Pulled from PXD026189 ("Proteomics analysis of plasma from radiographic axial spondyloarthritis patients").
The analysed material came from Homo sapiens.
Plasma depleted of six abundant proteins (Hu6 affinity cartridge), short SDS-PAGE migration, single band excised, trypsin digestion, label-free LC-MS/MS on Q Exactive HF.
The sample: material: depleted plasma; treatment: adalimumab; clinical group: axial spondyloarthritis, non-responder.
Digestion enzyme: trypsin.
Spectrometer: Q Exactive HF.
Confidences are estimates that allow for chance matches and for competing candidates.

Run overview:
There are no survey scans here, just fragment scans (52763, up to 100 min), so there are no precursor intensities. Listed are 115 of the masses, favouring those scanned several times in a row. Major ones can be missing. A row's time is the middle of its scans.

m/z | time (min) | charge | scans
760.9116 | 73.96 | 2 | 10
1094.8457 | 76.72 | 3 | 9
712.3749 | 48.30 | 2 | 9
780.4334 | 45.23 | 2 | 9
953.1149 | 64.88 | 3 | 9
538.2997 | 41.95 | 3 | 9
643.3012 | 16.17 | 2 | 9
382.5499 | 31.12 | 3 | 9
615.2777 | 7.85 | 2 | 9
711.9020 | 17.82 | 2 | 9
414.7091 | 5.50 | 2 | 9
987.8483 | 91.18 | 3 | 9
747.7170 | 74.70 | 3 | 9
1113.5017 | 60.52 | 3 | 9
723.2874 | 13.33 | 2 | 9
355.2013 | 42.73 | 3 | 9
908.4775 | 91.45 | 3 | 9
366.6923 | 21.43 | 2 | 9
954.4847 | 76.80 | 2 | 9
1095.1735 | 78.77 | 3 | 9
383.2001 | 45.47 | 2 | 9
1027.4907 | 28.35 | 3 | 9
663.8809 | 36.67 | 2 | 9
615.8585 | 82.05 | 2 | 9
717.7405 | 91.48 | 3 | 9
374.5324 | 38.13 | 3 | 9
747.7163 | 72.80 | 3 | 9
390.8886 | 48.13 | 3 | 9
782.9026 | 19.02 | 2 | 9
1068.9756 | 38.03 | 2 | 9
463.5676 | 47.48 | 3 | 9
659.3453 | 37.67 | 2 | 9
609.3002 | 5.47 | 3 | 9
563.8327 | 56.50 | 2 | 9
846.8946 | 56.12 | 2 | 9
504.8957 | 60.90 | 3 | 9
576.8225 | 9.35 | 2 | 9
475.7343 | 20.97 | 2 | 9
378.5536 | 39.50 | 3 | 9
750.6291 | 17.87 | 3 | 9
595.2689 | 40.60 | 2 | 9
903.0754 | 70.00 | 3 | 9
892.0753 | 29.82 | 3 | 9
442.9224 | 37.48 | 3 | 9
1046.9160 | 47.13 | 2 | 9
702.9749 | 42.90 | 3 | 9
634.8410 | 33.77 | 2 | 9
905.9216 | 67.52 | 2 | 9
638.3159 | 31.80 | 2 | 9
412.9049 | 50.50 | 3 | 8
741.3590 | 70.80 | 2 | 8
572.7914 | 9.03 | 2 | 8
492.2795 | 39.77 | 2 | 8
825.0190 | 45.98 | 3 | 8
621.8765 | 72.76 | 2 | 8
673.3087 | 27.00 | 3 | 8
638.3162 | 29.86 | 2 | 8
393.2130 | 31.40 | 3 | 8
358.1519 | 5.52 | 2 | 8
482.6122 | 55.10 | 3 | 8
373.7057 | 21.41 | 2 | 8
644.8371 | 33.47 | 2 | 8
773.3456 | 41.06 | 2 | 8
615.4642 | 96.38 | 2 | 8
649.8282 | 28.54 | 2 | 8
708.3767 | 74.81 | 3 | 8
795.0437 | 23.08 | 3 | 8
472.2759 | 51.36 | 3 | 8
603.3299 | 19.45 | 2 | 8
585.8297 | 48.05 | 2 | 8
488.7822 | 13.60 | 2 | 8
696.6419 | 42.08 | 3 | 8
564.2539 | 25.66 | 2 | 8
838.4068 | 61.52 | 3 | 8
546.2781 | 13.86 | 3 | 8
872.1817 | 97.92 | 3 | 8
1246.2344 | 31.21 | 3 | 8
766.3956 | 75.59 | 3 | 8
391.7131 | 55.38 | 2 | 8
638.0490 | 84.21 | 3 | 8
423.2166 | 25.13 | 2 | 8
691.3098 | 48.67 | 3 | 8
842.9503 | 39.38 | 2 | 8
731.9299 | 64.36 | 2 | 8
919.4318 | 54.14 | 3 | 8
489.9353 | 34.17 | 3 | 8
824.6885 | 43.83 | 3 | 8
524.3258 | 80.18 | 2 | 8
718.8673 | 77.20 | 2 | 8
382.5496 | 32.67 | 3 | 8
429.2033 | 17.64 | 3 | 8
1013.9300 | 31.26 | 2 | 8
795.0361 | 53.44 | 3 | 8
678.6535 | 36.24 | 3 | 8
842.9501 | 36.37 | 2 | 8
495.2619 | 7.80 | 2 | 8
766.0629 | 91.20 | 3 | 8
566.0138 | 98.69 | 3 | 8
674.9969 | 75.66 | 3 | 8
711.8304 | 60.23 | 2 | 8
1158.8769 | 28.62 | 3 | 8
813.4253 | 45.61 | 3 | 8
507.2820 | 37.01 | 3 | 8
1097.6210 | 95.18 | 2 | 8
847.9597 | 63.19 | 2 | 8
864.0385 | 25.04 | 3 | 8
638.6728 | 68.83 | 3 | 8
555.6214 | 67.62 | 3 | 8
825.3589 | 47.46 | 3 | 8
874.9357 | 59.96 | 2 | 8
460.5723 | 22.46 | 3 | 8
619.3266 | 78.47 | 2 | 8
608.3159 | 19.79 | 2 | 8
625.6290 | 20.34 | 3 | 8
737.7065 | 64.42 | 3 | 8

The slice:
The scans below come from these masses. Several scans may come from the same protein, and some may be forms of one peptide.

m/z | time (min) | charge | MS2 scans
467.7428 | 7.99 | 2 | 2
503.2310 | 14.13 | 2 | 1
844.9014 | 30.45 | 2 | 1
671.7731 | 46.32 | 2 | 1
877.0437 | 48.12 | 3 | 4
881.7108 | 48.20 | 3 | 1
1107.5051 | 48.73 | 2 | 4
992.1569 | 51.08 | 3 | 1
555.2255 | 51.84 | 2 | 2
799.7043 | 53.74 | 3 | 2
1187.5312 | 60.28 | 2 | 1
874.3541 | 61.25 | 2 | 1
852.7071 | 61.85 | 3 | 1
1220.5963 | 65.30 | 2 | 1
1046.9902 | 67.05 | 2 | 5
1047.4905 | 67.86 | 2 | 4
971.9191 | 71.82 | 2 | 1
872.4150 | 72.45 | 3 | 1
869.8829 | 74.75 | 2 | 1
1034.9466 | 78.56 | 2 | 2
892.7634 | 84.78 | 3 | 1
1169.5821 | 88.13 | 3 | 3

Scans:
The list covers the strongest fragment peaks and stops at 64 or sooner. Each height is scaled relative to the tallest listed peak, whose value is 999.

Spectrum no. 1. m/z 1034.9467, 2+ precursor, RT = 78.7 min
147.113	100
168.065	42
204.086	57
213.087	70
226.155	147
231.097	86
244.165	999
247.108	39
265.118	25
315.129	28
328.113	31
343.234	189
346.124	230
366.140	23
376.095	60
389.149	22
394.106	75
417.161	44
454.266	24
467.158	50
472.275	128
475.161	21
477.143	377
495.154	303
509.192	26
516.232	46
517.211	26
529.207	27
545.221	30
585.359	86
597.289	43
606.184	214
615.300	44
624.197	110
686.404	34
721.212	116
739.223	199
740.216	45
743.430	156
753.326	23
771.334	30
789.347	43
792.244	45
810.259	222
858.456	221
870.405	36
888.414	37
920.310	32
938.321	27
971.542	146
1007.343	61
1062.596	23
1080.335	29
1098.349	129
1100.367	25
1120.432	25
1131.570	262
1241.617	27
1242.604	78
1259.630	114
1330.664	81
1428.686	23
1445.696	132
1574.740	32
Sequences that fit: {"C(pyrocam)SYTEDAQC(cam)IDGTIEVPK": 0.70, "something unlisted": 0.30}
Assigned peaks:
147.113: y1
213.087: internal-TE-18
226.155: y2-18
231.097: internal-TE
244.165: y2
247.108: internal-YT-18
265.118: internal-YT
315.129: internal-DAQ
328.113: internal-TED-18
343.234: y3
346.124: internal-TED
376.095: b3-18
389.149: internal-C(cam)ID
394.106: b3
417.161: internal-TEDA
454.266: y4-18
467.158: a4
472.275: y4
475.161: internal-DAQC(cam)
477.143: b4-18
495.154: b4
585.359: y5
606.184: b5-18
624.197: b5
686.404: y6
721.212: b6-18
739.223: b6
743.430: y7
792.244: b7-18
810.259: b7
858.456: y8
920.310: b8-18
938.321: b8
971.542: y9
1080.335: b9-18
1098.349: b9
1131.570: y10
1241.617: y11-18
1242.604: y11-17
1259.630: y11
1330.664: y12
1445.696: y13
1574.740: y14

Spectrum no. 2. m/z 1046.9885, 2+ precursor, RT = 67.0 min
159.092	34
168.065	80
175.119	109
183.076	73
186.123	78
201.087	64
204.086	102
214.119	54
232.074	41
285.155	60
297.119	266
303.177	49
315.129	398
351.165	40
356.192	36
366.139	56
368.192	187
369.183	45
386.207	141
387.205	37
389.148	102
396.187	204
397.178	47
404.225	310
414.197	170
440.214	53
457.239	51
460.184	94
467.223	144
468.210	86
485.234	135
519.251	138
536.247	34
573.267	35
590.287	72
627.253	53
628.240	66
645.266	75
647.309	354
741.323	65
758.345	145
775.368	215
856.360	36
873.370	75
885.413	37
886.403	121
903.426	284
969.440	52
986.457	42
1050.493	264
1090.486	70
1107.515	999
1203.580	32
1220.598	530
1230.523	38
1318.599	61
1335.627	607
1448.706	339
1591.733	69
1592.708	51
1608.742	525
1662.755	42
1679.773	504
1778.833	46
Sequences that fit: {"EANVAC(cam)LDLGFQQGADTQR": 0.99}
Assigned peaks:
175.119: y1
183.076: b2-18
186.123: internal-NV-28
201.087: b2
214.119: internal-NV
232.074: internal-AC(cam)
285.155: internal-ANV
297.119: b3-18
303.177: y2
315.129: b3
356.192: internal-ANVA
389.148: internal-C(cam)LD
396.187: b4-18
404.225: y3
414.197: b4
457.239: a5
460.184: internal-AC(cam)LD
467.223: b5-18
468.210: b5-17
485.234: b5
519.251: y4
590.287: y5
627.253: b6-18
628.240: b6-17
645.266: b6
647.309: y6
741.323: b7-17
758.345: b7
775.368: y7
873.370: b8
885.413: y8-18
886.403: y8-17
903.426: y8
969.440: b9-17
986.457: b9
1050.493: y9
1090.486: y10-17
1107.515: y10
1203.580: y11-17
1220.598: y11
1318.599: b12
1335.627: y12
1448.706: y13
1608.742: y14
1662.755: y15-17
1679.773: y15
1778.833: y16

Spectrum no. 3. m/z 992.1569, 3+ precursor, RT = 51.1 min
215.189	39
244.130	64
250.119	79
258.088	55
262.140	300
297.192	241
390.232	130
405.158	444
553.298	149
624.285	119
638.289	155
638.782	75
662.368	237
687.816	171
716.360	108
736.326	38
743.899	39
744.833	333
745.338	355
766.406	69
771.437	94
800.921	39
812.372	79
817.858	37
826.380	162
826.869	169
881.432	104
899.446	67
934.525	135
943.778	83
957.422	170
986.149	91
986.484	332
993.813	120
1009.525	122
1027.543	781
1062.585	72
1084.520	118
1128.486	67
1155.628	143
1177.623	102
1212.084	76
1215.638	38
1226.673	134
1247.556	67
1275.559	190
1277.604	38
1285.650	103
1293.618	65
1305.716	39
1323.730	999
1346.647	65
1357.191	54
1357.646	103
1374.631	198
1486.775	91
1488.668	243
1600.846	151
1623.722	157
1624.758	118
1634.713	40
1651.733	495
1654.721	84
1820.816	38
Sequences that fit: {"C(cam)PFPSRPDNGFVNYPAKPTLYYKDK": 0.99}
Assigned peaks:
244.130: y2-18
258.088: b2
262.140: y2
297.192: internal-PAK
390.232: y3
405.158: b3
553.298: y4
638.289: b11^2
662.368: y11^2
687.816: b12^2
716.360: y5
736.326: b13-17^2
743.899: y12^2
744.833: b13^2
745.338: b6
800.921: y13^2
817.858: b14-17^2
826.380: b14^2
957.422: b8
986.149: prec-18^3
986.484: prec-17^3
1009.525: y17^2
1027.543: y8
1128.486: b10
1155.628: y9
1226.673: y10
1247.556: a11
1275.559: b11
1285.650: y22^2
1305.716: y11-18
1323.730: y11
1374.631: b12
1486.775: y12
1488.668: b13
1600.846: y13
1634.713: b14-17
1651.733: b14

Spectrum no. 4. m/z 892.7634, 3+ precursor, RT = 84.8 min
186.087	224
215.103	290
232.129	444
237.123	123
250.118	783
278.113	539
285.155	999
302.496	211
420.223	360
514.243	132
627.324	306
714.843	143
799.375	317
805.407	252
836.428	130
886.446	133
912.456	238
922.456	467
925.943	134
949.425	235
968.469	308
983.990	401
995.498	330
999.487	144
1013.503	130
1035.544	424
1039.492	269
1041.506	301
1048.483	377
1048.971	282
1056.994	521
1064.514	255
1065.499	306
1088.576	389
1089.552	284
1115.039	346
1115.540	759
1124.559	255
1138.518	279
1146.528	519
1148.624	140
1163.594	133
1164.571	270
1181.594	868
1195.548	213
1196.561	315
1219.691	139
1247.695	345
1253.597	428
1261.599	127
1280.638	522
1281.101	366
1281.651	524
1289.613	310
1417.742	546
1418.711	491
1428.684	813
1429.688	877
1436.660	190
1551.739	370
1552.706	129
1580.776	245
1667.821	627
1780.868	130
Sequences that fit: {"VANYFDWISYHVGRPFISQ(deam)YNV": 0.90}
Assigned peaks:
215.103: y2-17
232.129: y2
285.155: b3
968.469: y8
983.990: y16^2
1041.506: y17^2
1115.039: y18^2
1115.540: y18^2+i
1124.559: y9
1163.594: y10-18
1164.571: y10-17
1181.594: y10
1196.561: y19^2
1253.597: y20^2
1280.638: y11
1281.651: y11+i
1417.742: y12
1552.706: b13
1580.776: y13
1667.821: y14
1780.868: y15

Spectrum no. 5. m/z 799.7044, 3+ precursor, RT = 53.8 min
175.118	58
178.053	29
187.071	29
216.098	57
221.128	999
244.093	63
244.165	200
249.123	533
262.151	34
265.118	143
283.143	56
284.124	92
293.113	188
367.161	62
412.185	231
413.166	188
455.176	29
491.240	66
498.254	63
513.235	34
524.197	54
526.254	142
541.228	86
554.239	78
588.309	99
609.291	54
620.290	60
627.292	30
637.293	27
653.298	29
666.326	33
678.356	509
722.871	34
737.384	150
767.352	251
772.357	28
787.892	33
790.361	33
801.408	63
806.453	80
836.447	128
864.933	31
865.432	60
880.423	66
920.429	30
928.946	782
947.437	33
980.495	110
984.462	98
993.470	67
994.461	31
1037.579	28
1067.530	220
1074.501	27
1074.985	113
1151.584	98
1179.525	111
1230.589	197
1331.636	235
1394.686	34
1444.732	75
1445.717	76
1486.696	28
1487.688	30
Sequences that fit: {"TFYEPGEEITYSC(pam)KPGYVSR": 0.90}
Assigned peaks:
175.118: y1
187.071: internal-GE
221.128: a2
249.123: b2
262.151: y2
265.118: internal-TY
284.124: internal-EPG
293.113: internal-YE
412.185: b3
413.166: internal-EPGE
513.235: a4
526.254: internal-PGEEI
541.228: b4
666.326: y11^2
678.356: y6
722.871: y12^2
806.453: y7
880.423: y15^2
920.429: y16-17^2
928.946: y16^2
980.495: y8
984.462: y17-18^2
993.470: y17^2
1067.530: y9
1074.985: y18^2
1230.589: y10
1331.636: y11
1444.732: y12

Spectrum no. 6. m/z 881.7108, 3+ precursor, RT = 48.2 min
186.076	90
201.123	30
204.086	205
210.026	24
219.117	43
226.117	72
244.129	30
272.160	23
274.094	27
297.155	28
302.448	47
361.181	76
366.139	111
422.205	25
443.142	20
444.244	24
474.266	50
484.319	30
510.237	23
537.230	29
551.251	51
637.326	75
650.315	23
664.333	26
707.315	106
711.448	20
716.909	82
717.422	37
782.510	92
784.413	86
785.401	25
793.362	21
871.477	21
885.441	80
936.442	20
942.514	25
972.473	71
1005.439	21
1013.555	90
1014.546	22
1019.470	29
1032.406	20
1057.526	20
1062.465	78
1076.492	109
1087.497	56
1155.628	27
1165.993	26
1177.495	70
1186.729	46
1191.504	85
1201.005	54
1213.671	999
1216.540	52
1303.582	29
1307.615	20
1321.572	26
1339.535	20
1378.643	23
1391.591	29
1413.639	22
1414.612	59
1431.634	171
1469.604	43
Sequences that fit: {"DKATFGC(cam)HDGYSLDGPEEIEC(pam)TK": 0.40, "something unlisted": 0.60}
Assigned peaks:
226.117: b2-18
244.129: b2
297.155: b3-18
422.205: y3
510.237: y8^2
551.251: y4
664.333: y5
1019.470: y8
1032.406: b9
1076.492: y9
1191.504: y10
1339.535: b12

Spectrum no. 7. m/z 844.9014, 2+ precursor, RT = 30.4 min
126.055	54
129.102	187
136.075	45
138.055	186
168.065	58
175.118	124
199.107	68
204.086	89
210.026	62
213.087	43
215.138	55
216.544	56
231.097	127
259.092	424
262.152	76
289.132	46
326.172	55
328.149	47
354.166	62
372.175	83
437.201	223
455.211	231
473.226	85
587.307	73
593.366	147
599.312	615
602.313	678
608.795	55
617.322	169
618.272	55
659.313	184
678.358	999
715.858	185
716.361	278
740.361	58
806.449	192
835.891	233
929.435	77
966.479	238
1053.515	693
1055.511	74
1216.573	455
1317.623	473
Compared with scan 5, the neutral mass is about 708.30 Da lighter. Recurring here: scan 5's y1, y2, y6 and y7.
Sequences that fit: {"EEITYSC(cam)KPGYVSR": 0.99}
Assigned peaks:
136.075: imm(Y)
175.118: y1
215.138: internal-IT
231.097: a2
259.092: b2
262.152: y2
289.132: internal-C(cam)K
354.166: b3-18
372.175: b3
455.211: b4-18
473.226: b4
608.795: y10^2
618.272: b5-18
659.313: y11^2
678.358: y6
715.858: y12^2
716.361: y12^2+i
806.449: y7
835.891: prec-18^2
966.479: y8
1053.515: y9
1216.573: y10
1317.623: y11

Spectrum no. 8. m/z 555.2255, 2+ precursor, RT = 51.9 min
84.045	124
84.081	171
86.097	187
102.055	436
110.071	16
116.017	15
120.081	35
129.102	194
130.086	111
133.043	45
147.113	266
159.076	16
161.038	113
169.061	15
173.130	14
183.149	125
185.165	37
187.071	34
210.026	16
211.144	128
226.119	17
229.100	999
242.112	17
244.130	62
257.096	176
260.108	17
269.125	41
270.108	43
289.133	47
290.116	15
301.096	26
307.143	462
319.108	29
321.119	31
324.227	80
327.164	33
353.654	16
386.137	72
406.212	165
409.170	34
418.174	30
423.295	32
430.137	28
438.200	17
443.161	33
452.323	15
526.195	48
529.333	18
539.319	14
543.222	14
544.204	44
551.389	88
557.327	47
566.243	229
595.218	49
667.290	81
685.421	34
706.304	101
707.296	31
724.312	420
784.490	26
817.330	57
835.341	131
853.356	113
Sequences that fit: {"C(pyrocam)IEGTC(cam)VC(cam)K": 0.75, "something unlisted": 0.25}
Assigned peaks:
84.045: imm(E-18)
84.081: imm(K-17)
86.097: imm(L/I)
102.055: imm(E)
116.017: a1
129.102: y1-18
130.086: y1-17
133.043: imm(C(cam))
147.113: y1
159.076: internal-GT
169.061: internal-EG-18
187.071: internal-EG
229.100: a2
257.096: b2
260.108: internal-C(cam)V
289.133: y2-18
290.116: y2-17
301.096: internal-GTC(cam)-18
307.143: y2
319.108: internal-GTC(cam)
353.654: y6-18^2
386.137: b3
406.212: y3
418.174: y7-18^2
443.161: b4
526.195: b5-18
544.204: b5
566.243: y4
667.290: y5
706.304: y6-18
724.312: y6
835.341: y7-18
853.356: y7

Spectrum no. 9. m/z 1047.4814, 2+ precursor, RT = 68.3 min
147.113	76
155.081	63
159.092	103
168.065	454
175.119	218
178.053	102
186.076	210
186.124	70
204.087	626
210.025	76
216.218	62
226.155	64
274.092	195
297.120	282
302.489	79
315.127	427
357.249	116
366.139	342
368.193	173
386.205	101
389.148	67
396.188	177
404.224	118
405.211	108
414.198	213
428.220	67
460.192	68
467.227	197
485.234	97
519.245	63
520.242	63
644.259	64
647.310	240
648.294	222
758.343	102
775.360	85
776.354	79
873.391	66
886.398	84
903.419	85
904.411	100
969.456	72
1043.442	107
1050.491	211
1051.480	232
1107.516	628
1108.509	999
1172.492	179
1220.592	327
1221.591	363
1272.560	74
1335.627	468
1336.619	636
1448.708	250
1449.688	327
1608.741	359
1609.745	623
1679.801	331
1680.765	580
Sequences that fit: {"EANVAC(cam)LDLGFQQ(deam)GADTQR": 0.50, "EANVAC(cam)LDLGFQQGADTQ(deam)R": 0.25, "EANVAC(cam)LDLGFQ(deam)QGADTQR": 0.20}
Assigned peaks, taking the likeliest candidate:
175.119: y1
297.120: b3-18
315.127: b3
386.205: a4
389.148: internal-C(cam)LD
396.188: b4-18
404.224: y3
414.198: b4
467.227: b5-18
485.234: b5
519.245: y4
647.310: y6
758.343: b7
776.354: y7
873.391: b8
886.398: y8-18
904.411: y8
1051.480: y9
1108.509: y10
1221.591: y11
1336.619: y12
1449.688: y13
1609.745: y14
1680.765: y15

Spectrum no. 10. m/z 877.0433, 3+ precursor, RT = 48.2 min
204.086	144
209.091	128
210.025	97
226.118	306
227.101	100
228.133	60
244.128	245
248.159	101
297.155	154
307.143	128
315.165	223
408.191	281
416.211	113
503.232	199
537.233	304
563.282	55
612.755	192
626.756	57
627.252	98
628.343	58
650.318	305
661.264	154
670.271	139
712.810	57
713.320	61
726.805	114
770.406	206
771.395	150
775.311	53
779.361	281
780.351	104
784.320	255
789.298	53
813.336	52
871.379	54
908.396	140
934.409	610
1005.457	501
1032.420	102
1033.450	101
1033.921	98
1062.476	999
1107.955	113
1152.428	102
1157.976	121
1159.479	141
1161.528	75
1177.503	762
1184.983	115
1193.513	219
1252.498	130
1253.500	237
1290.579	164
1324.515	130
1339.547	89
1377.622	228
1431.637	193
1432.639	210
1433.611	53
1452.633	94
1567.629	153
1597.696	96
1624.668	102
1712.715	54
Sequences that fit: {"DKATFGC(cam)HDGYSLDGPEEIEC(cam)TK": 0.99}
Assigned peaks:
226.118: b2-18
227.101: b2-17
244.128: b2
248.159: y2
297.155: b3-18
315.165: b3
408.191: y3
416.211: b4
503.232: y8^2
537.233: y4
563.282: b5
626.756: b11^2
650.318: y5
661.264: b12-18^2
670.271: b12^2
726.805: b13^2
775.311: b14-18^2
779.361: y6
784.320: b14^2
871.379: prec-17^3
908.396: y7
1005.457: y8
1032.420: b9
1033.921: y18^2
1062.476: y9
1157.976: y20^2
1159.479: y10-18
1177.503: y10
1184.983: y21-17^2
1193.513: y21^2
1252.498: b11
1290.579: y11
1339.547: b12
1377.622: y12
1452.633: b13
1567.629: b14
1597.696: y14
1624.668: b15
1712.715: y15

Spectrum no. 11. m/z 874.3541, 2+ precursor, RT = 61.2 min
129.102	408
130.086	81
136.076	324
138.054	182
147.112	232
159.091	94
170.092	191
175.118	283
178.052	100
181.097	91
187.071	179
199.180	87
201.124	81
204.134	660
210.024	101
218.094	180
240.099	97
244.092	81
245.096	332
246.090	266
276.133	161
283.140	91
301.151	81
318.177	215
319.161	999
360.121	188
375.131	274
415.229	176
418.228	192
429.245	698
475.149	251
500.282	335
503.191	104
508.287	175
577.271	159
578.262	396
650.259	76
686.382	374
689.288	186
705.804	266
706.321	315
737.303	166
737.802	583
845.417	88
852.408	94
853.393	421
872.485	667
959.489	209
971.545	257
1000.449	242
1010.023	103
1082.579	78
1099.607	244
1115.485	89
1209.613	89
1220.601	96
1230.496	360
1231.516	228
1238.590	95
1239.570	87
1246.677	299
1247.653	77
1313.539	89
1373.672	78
Sequences that fit: {"ADSPM(ox)DDFFQC(cam)VN(deam)GK": 0.85, "ADSP(ox)MDDFFQC(cam)VN(deam)GK": 0.10}
Assigned peaks, taking the likeliest candidate:
129.102: y1-18
130.086: y1-17
147.112: y1
187.071: b2
204.134: y2
301.151: y3-18
319.161: y3
360.121: internal-PM(ox)D
375.131: internal-C(cam)VN(deam)
418.228: y4
475.149: internal-PM(ox)DD
503.191: internal-QC(cam)VN(deam)
578.262: y5
689.288: y11^2
705.804: y12-64^2
706.321: y6
737.802: y12^2
853.393: y7
1000.449: y8
1115.485: y9
1230.496: y10
1313.539: y11-64

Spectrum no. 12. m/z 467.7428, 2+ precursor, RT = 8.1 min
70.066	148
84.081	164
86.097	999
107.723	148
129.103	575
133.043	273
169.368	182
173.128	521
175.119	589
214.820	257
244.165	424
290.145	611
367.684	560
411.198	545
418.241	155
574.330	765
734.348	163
Sequences that fit: {"LSC(cam)GVKN(deam)R": 0.99}
Assigned peaks:
84.081: imm(K-17)
86.097: imm(L/I)
133.043: imm(C(cam))
173.128: a2
175.119: y1
290.145: y2
367.684: y6^2
411.198: y7^2
418.241: y3
574.330: y5

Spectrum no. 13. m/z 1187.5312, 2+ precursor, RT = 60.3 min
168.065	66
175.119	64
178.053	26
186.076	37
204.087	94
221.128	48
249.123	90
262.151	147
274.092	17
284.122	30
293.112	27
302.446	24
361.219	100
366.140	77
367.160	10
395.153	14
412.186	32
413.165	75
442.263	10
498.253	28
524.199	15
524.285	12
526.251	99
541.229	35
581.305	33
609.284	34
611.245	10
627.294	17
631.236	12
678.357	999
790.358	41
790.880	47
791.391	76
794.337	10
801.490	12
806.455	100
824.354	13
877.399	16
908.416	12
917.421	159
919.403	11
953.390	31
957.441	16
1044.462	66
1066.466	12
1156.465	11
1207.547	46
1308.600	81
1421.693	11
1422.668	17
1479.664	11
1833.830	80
Against scan 5, the neutral mass is about 23.04 Da lighter. Shared peaks include scan 5's b2, b3, b4, y1, y2, y6 and y7. Shifted by that mass, divided by the ion's charge: that scan's y8 to 957.441, y10 to 1207.547, y11 to 1308.600, y12 to 1421.693, y16^2 to 917.421.
Sequences that fit: {"TFYEPGEEITYSC(triox)KPGYVSR": 0.90}
Assigned peaks:
175.119: y1
221.128: a2
249.123: b2
262.151: y2
284.122: internal-EPG
293.112: internal-YE
361.219: y3
412.186: b3
413.165: internal-EPGE
524.285: y4
526.251: internal-PGEEI
541.229: b4
581.305: y5
627.294: internal-PGEEIT
678.357: y6
806.455: y7
824.354: b7
908.416: y16-18^2
917.421: y16^2
953.390: b8
957.441: y8
1044.462: y9
1066.466: b9
1207.547: y10
1308.600: y11
1421.693: y12
1833.830: y16

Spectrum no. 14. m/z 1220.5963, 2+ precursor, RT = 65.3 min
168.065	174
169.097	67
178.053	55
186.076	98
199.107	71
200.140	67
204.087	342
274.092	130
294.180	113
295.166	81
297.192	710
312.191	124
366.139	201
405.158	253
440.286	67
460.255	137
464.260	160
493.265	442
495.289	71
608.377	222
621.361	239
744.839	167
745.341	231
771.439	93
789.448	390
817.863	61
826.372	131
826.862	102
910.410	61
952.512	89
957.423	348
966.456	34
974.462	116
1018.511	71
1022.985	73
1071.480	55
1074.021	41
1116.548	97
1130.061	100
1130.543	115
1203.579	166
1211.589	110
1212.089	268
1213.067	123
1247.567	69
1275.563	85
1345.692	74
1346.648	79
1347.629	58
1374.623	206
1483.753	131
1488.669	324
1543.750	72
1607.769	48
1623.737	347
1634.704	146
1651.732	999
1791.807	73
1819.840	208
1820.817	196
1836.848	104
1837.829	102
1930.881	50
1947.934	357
Compared with scan 3, this peptide measures about 534.27 Da lighter. Recurring here: scan 3's b6, b8, b11, b12, b13, b13^2, b14 and b14^2. Moved by the same mass, divided by the ion's charge: scan 3's y8 to 493.265 (y4 here), y9 to 621.361 (y5 here), y11 to 789.448 (y7 here), y12 to 952.512 (y8 here), y22^2 to 1018.511 (y18^2 here).
Sequences that fit: {"C(cam)PFPSRPDNGFVNYPAKPTLY": 0.99}
Assigned peaks:
169.097: internal-PA
199.107: internal-PT
200.140: internal-AK
294.180: internal-PTL-18
295.166: y2
297.192: internal-PAK
312.191: internal-PTL
405.158: b3
440.286: internal-KPTL
460.255: internal-YPAK
493.265: y4
495.289: internal-PAKPT
608.377: internal-PAKPTL
621.361: y5
744.839: b13^2
745.341: b6
771.439: y7-18
789.448: y7
817.863: b14-17^2
826.372: b14^2
910.410: b16^2
952.512: y8
957.423: b8
974.462: b17^2
1018.511: y18^2
1022.985: b18^2
1071.480: b9
1130.061: b20^2
1211.589: prec-18^2
1212.089: prec-17^2
1247.567: a11
1275.563: b11
1374.623: b12
1483.753: y13
1488.669: b13
1623.737: a14
1634.704: b14-17
1651.732: b14
1819.840: b16
1930.881: b17-17
1947.934: b17

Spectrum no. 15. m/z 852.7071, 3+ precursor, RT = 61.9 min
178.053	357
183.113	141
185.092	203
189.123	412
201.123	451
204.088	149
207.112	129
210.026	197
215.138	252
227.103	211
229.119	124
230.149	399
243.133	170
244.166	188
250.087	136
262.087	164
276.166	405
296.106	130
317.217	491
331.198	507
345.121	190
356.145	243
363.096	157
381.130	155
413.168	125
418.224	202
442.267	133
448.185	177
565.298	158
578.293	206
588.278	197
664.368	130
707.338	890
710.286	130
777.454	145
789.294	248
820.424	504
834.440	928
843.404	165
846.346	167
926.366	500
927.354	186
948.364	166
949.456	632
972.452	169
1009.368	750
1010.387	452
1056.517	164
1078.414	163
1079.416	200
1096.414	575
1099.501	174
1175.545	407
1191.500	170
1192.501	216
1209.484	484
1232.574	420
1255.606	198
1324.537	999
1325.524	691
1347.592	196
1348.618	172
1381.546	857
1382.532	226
Sequences that fit: {"ATFGC(cam)HDGYSLDGPEEIEC(cam)TKLG": 0.99}
Assigned peaks:
189.123: y2
201.123: y4-17^2
215.138: internal-EI-28
227.103: internal-PE
229.119: internal-LD
230.149: internal-TK
243.133: internal-EI
317.217: y3
356.145: internal-PEE
578.293: y5
588.278: y10^2
707.338: y6
789.294: b7
820.424: y7
949.456: y8
1009.368: b9
1078.414: b10-18
1079.416: b10-18+i
1096.414: b10
1175.545: y10
1191.500: b11-18
1192.501: y21^2
1209.484: b11
1232.574: y11
1324.537: b12
1347.592: y12
1381.546: b13

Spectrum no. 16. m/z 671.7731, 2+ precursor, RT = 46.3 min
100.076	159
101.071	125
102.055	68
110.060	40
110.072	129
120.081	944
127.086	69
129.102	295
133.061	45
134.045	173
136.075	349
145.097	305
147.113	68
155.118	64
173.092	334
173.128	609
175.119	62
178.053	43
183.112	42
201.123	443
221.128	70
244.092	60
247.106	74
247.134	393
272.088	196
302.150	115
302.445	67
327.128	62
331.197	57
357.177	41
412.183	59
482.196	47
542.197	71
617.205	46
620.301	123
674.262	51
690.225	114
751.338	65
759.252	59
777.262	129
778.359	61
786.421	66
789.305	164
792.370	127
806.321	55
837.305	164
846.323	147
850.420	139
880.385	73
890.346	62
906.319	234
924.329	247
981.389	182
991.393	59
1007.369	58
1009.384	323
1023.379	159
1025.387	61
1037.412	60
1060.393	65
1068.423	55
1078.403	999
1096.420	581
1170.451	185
Compared with scan 15, the neutral mass is about 1213.57 Da lighter. The peaks in common include that scan's b7, b9 and b10.
Sequences that fit: {"ATFGC(cam)HDGYSLD": 0.99}
Assigned peaks:
110.072: imm(H)
120.081: imm(F)
134.045: y1
136.075: imm(Y)
145.097: a2
173.092: b2
173.128: internal-SL-28
183.112: internal-SL-18
201.123: internal-SL
247.134: y2
302.150: b3-18
674.262: b6
789.305: b7
806.321: y7
846.323: b8
981.389: a9
1009.384: b9
1023.379: y9
1068.423: a10
1078.403: b10-18
1096.420: b10
1170.451: y10

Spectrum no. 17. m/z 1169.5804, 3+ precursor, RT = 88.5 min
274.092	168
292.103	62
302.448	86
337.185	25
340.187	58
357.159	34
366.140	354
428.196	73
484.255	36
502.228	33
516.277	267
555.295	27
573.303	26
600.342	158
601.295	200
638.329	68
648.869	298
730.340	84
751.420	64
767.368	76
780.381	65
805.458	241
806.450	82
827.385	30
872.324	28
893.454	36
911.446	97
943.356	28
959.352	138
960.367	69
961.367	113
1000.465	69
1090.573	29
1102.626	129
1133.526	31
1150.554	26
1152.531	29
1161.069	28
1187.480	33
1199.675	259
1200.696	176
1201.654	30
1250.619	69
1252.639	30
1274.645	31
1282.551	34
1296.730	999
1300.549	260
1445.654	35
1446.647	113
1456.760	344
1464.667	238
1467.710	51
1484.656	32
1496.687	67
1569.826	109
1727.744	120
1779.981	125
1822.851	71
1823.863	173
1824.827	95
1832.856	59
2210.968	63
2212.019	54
Sequences that fit: {"C(pyrocam)TEEGKWSPELPVC(cam)APIIC(cam)PPPSIPTFATLR": 0.35, "something unlisted": 0.65}
Assigned peaks:
340.187: internal-PEL
357.159: internal-PVC(cam)
428.196: internal-PVC(cam)A
484.255: internal-PIIC(cam)
600.342: y11^2
638.329: internal-PVC(cam)API
648.869: y12^2
805.458: y7
943.356: b8-18
961.367: b8
1102.626: y10
1187.480: b10
1199.675: y11
1282.551: b11-18
1296.730: y12
1300.549: b11
1456.760: y13
1496.687: b13
1569.826: y14
1727.744: b15
1779.981: y16
2210.968: b19

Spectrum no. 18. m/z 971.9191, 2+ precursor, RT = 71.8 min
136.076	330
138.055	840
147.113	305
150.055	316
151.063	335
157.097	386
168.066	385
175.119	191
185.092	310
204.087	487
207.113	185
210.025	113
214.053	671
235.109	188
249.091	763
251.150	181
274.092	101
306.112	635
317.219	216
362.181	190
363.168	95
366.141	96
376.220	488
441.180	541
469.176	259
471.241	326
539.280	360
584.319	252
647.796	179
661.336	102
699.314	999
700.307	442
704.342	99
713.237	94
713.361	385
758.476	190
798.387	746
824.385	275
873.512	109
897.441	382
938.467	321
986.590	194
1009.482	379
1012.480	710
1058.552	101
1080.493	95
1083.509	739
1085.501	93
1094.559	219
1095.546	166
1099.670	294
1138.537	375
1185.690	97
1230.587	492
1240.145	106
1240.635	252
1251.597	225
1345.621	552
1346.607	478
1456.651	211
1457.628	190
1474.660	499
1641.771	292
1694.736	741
Sequences that fit: {"TM(ox)GYQ(deam)DFADVVC(cam)YTQK": 0.90}
Assigned peaks:
136.076: imm(Y)
147.113: y1
185.092: b2-64
249.091: b2
306.112: b3
376.220: y3
441.180: a4
469.176: b4
539.280: y4
699.314: y5
713.237: b6
798.387: y6
897.441: y7
1012.480: y8
1083.509: y9
1230.587: y10
1345.621: y11
1456.651: y12-18
1457.628: y12-17
1474.660: y12
1694.736: y14

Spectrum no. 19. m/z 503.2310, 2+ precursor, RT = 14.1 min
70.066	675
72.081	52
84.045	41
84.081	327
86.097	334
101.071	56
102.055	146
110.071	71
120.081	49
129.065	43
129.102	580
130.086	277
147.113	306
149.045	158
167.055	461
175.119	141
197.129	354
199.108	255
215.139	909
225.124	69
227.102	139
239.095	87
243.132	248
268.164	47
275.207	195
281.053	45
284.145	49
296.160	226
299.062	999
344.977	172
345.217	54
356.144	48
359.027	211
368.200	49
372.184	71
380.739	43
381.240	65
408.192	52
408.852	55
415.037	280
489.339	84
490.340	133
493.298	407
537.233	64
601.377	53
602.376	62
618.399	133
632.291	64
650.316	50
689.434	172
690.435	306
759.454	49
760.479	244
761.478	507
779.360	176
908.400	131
Relative to scan 10, the neutral mass is about 1623.66 Da lighter. Shared peaks include that scan's y3, y4, y5, y6 and y7.
Sequences that fit: {"PEEIEC(cam)TK": 0.95}
Assigned peaks:
70.066: imm(P)
84.045: imm(E-18)
84.081: imm(K-17)
86.097: imm(L/I)
102.055: imm(E)
129.102: y1-18
130.086: y1-17
147.113: y1
199.108: a2
227.102: b2
356.144: b3
408.192: y3
537.233: y4
650.316: y5
779.360: y6
908.400: y7

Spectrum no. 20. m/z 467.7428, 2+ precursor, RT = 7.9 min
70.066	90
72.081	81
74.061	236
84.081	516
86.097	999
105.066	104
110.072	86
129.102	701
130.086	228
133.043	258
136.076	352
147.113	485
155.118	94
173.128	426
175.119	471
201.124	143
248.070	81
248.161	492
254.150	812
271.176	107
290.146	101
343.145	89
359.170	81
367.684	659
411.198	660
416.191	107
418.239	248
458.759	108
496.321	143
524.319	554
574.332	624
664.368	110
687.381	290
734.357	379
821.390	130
Same precursor as scan 12 and at about the same time. Shared peaks include that scan's y1, y2, y3, y5, y6^2 and y7^2.
Sequences that fit: {"LSC(cam)GVKN(deam)R": 0.99}
Assigned peaks:
72.081: imm(V)
84.081: imm(K-17)
86.097: imm(L/I)
133.043: imm(C(cam))
173.128: a2
175.119: y1
201.124: b2
248.070: internal-SC(cam)
290.146: y2
343.145: b3-18
359.170: y6-17^2
367.684: y6^2
411.198: y7^2
418.239: y3
574.332: y5
734.357: y6
821.390: y7

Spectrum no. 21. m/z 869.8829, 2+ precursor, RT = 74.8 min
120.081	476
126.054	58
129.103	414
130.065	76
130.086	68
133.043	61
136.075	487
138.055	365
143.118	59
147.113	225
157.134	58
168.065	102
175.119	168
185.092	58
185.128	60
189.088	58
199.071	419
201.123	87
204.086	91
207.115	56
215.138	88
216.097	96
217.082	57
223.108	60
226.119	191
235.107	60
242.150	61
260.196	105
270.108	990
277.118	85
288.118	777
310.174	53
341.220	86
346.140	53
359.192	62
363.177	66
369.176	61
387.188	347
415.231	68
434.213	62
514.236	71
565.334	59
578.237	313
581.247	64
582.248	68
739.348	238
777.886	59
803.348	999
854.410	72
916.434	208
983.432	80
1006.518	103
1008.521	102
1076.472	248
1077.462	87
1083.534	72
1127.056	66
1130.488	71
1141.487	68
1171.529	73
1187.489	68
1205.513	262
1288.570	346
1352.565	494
Sequences that fit: {"DTAVFEC(cam)LPQHAM(ox)FG": 0.95}
Assigned peaks:
120.081: imm(F)
133.043: imm(C(cam))
189.088: a2
199.071: b2-18
217.082: b2
223.108: y2
226.119: internal-PQ
270.108: b3-18
277.118: internal-FE
288.118: b3
359.192: a4
363.177: internal-PQH
369.176: b4-18
387.188: b4
434.213: internal-PQHA
578.237: y5
581.247: internal-PQHAM(ox)
739.348: y7-64
803.348: y7
916.434: y8
1076.472: y9
1187.489: y10-18
1205.513: y10
1288.570: y11-64
1352.565: y11

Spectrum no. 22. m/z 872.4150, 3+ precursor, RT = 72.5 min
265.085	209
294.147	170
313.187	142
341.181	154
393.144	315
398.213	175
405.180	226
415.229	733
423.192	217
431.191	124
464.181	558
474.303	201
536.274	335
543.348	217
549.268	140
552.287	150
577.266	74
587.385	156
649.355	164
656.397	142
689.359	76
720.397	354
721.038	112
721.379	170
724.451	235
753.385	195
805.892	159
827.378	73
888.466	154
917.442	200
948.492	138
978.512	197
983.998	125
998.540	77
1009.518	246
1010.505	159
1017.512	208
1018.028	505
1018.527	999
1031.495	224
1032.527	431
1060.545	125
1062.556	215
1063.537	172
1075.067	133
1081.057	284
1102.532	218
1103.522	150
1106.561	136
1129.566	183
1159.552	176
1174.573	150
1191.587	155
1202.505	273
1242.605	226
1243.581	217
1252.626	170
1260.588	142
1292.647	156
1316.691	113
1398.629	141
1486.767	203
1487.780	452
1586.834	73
Sequences that fit: {"IIFHENYNAGTYQN(deam)DIALIEM(ox)K as its M+1 isotope": 0.70, "IIFHENYNAGTYQ(deam)N(deam)DIALIEM(ox)K": 0.10, "something unlisted": 0.20}
Assigned peaks, taking the likeliest candidate:
294.147: y2
405.180: y3-18
423.192: y3
536.274: y4
649.355: y5
656.397: y6-64
720.397: y6
917.442: b7
948.492: y8
1031.495: b8
1063.537: y9
1102.532: b9
1159.552: b10
1174.573: y10-17
1191.587: y10
1242.605: b11-18
1243.581: b11-17
1260.588: b11

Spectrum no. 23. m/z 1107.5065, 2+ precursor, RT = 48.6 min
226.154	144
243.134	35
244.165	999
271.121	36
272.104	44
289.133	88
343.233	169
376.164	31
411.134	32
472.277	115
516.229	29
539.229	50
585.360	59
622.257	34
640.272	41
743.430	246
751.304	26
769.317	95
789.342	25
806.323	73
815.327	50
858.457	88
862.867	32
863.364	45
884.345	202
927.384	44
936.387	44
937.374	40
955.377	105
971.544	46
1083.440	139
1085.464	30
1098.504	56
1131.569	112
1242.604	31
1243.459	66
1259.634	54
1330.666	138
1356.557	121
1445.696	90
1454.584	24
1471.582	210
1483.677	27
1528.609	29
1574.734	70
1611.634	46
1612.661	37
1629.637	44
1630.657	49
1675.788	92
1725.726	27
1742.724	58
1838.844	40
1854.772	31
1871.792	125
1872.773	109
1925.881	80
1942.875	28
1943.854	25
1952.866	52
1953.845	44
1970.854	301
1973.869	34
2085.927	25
Sequences that fit: {"KC(cam)SYTEDAQC(cam)IDGTIEVPK": 0.99}
Assigned peaks:
226.154: y2-18
243.134: internal-IE
244.165: y2
271.121: b2-18
272.104: b2-17
289.133: b2
343.233: y3
376.164: b3
411.134: internal-C(cam)SY
472.277: y4
539.229: b4
585.360: y5
622.257: b5-18
640.272: b5
743.430: y7
751.304: b6-18
769.317: b6
806.323: b14-18^2
815.327: b14^2
858.457: y8
862.867: b15-18^2
863.364: b15-17^2
884.345: b7
927.384: b16-18^2
936.387: b16^2
937.374: b8-18
955.377: b8
971.544: y9
1083.440: b9
1098.504: prec-18^2
1131.569: y10
1242.604: y11-17
1243.459: b10
1259.634: y11
1330.666: y12
1356.557: b11
1445.696: y13
1471.582: b12
1528.609: b13
1574.734: y14
1611.634: b14-18
1629.637: b14
1675.788: y15
1725.726: b15-17
1742.724: b15
1838.844: y16
1854.772: b16-17
1871.792: b16
1925.881: y17
1970.854: b17
2085.927: y18

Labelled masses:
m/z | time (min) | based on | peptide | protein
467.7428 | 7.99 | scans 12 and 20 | LSC(cam)GVKN(deam)R | CFI
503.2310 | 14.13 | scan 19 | PEEIEC(cam)TK | APOH
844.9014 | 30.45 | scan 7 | EEITYSC(cam)KPGYVSR | APOH
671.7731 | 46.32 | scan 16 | ATFGC(cam)HDGYSLD | APOH
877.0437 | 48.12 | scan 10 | DKATFGC(cam)HDGYSLDGPEEIEC(cam)TK | APOH
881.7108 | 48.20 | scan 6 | DKATFGC(cam)HDGYSLDGPEEIEC(pam)TK (only a guess) | APOH, if the peptide is right
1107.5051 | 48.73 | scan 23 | KC(cam)SYTEDAQC(cam)IDGTIEVPK | APOH
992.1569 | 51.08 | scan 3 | C(cam)PFPSRPDNGFVNYPAKPTLYYKDK | APOH
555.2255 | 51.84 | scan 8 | C(pyrocam)IEGTC(cam)VC(cam)K (uncertain) | CFI, if the peptide is right
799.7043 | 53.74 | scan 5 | TFYEPGEEITYSC(pam)KPGYVSR | APOH
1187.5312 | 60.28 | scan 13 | TFYEPGEEITYSC(triox)KPGYVSR | APOH
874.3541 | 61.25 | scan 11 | ADSPM(ox)DDFFQC(cam)VN(deam)GK (site uncertain) | CFI
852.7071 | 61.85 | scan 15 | ATFGC(cam)HDGYSLDGPEEIEC(cam)TKLG | APOH
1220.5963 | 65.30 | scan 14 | C(cam)PFPSRPDNGFVNYPAKPTLY | APOH
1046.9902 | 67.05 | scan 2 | EANVAC(cam)LDLGFQQGADTQR | CFI
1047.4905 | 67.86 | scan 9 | EANVAC(cam)LDLGFQQ(deam)GADTQR (site uncertain) | CFI
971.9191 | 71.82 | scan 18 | TM(ox)GYQ(deam)DFADVVC(cam)YTQK | CFI
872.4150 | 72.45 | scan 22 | IIFHENYNAGTYQN(deam)DIALIEM(ox)K as its M+1 isotope (uncertain) | CFI, if the peptide is right
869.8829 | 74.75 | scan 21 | DTAVFEC(cam)LPQHAM(ox)FG | APOH
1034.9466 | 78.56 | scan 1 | C(pyrocam)SYTEDAQC(cam)IDGTIEVPK (uncertain) | APOH, if the peptide is right
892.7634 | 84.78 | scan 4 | VANYFDWISYHVGRPFISQ(deam)YNV | CFI
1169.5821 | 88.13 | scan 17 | C(pyrocam)TEEGKWSPELPVC(cam)APIIC(cam)PPPSIPTFATLR (only a guess) | APOH, if the peptide is right

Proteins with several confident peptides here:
- Scans 2, 4, 9, 11, 12, 18 and 20: 5 peptides of Complement factor I (CFI, P05156). These scans cover residues 149-167, 203-233, 325-332 and 562-583 of its 583 residues. Scans 8 and 22 may belong here too.
- Scans 3, 5, 7, 10, 13, 14, 15, 16, 19, 21 and 23: 10 peptides of Beta-2-glycoprotein 1 (APOH, P02749). These scans cover residues 39-58, 168-182, 205-252 and 306-324 of its 345 residues. Scans 1, 6 and 17 may belong here too.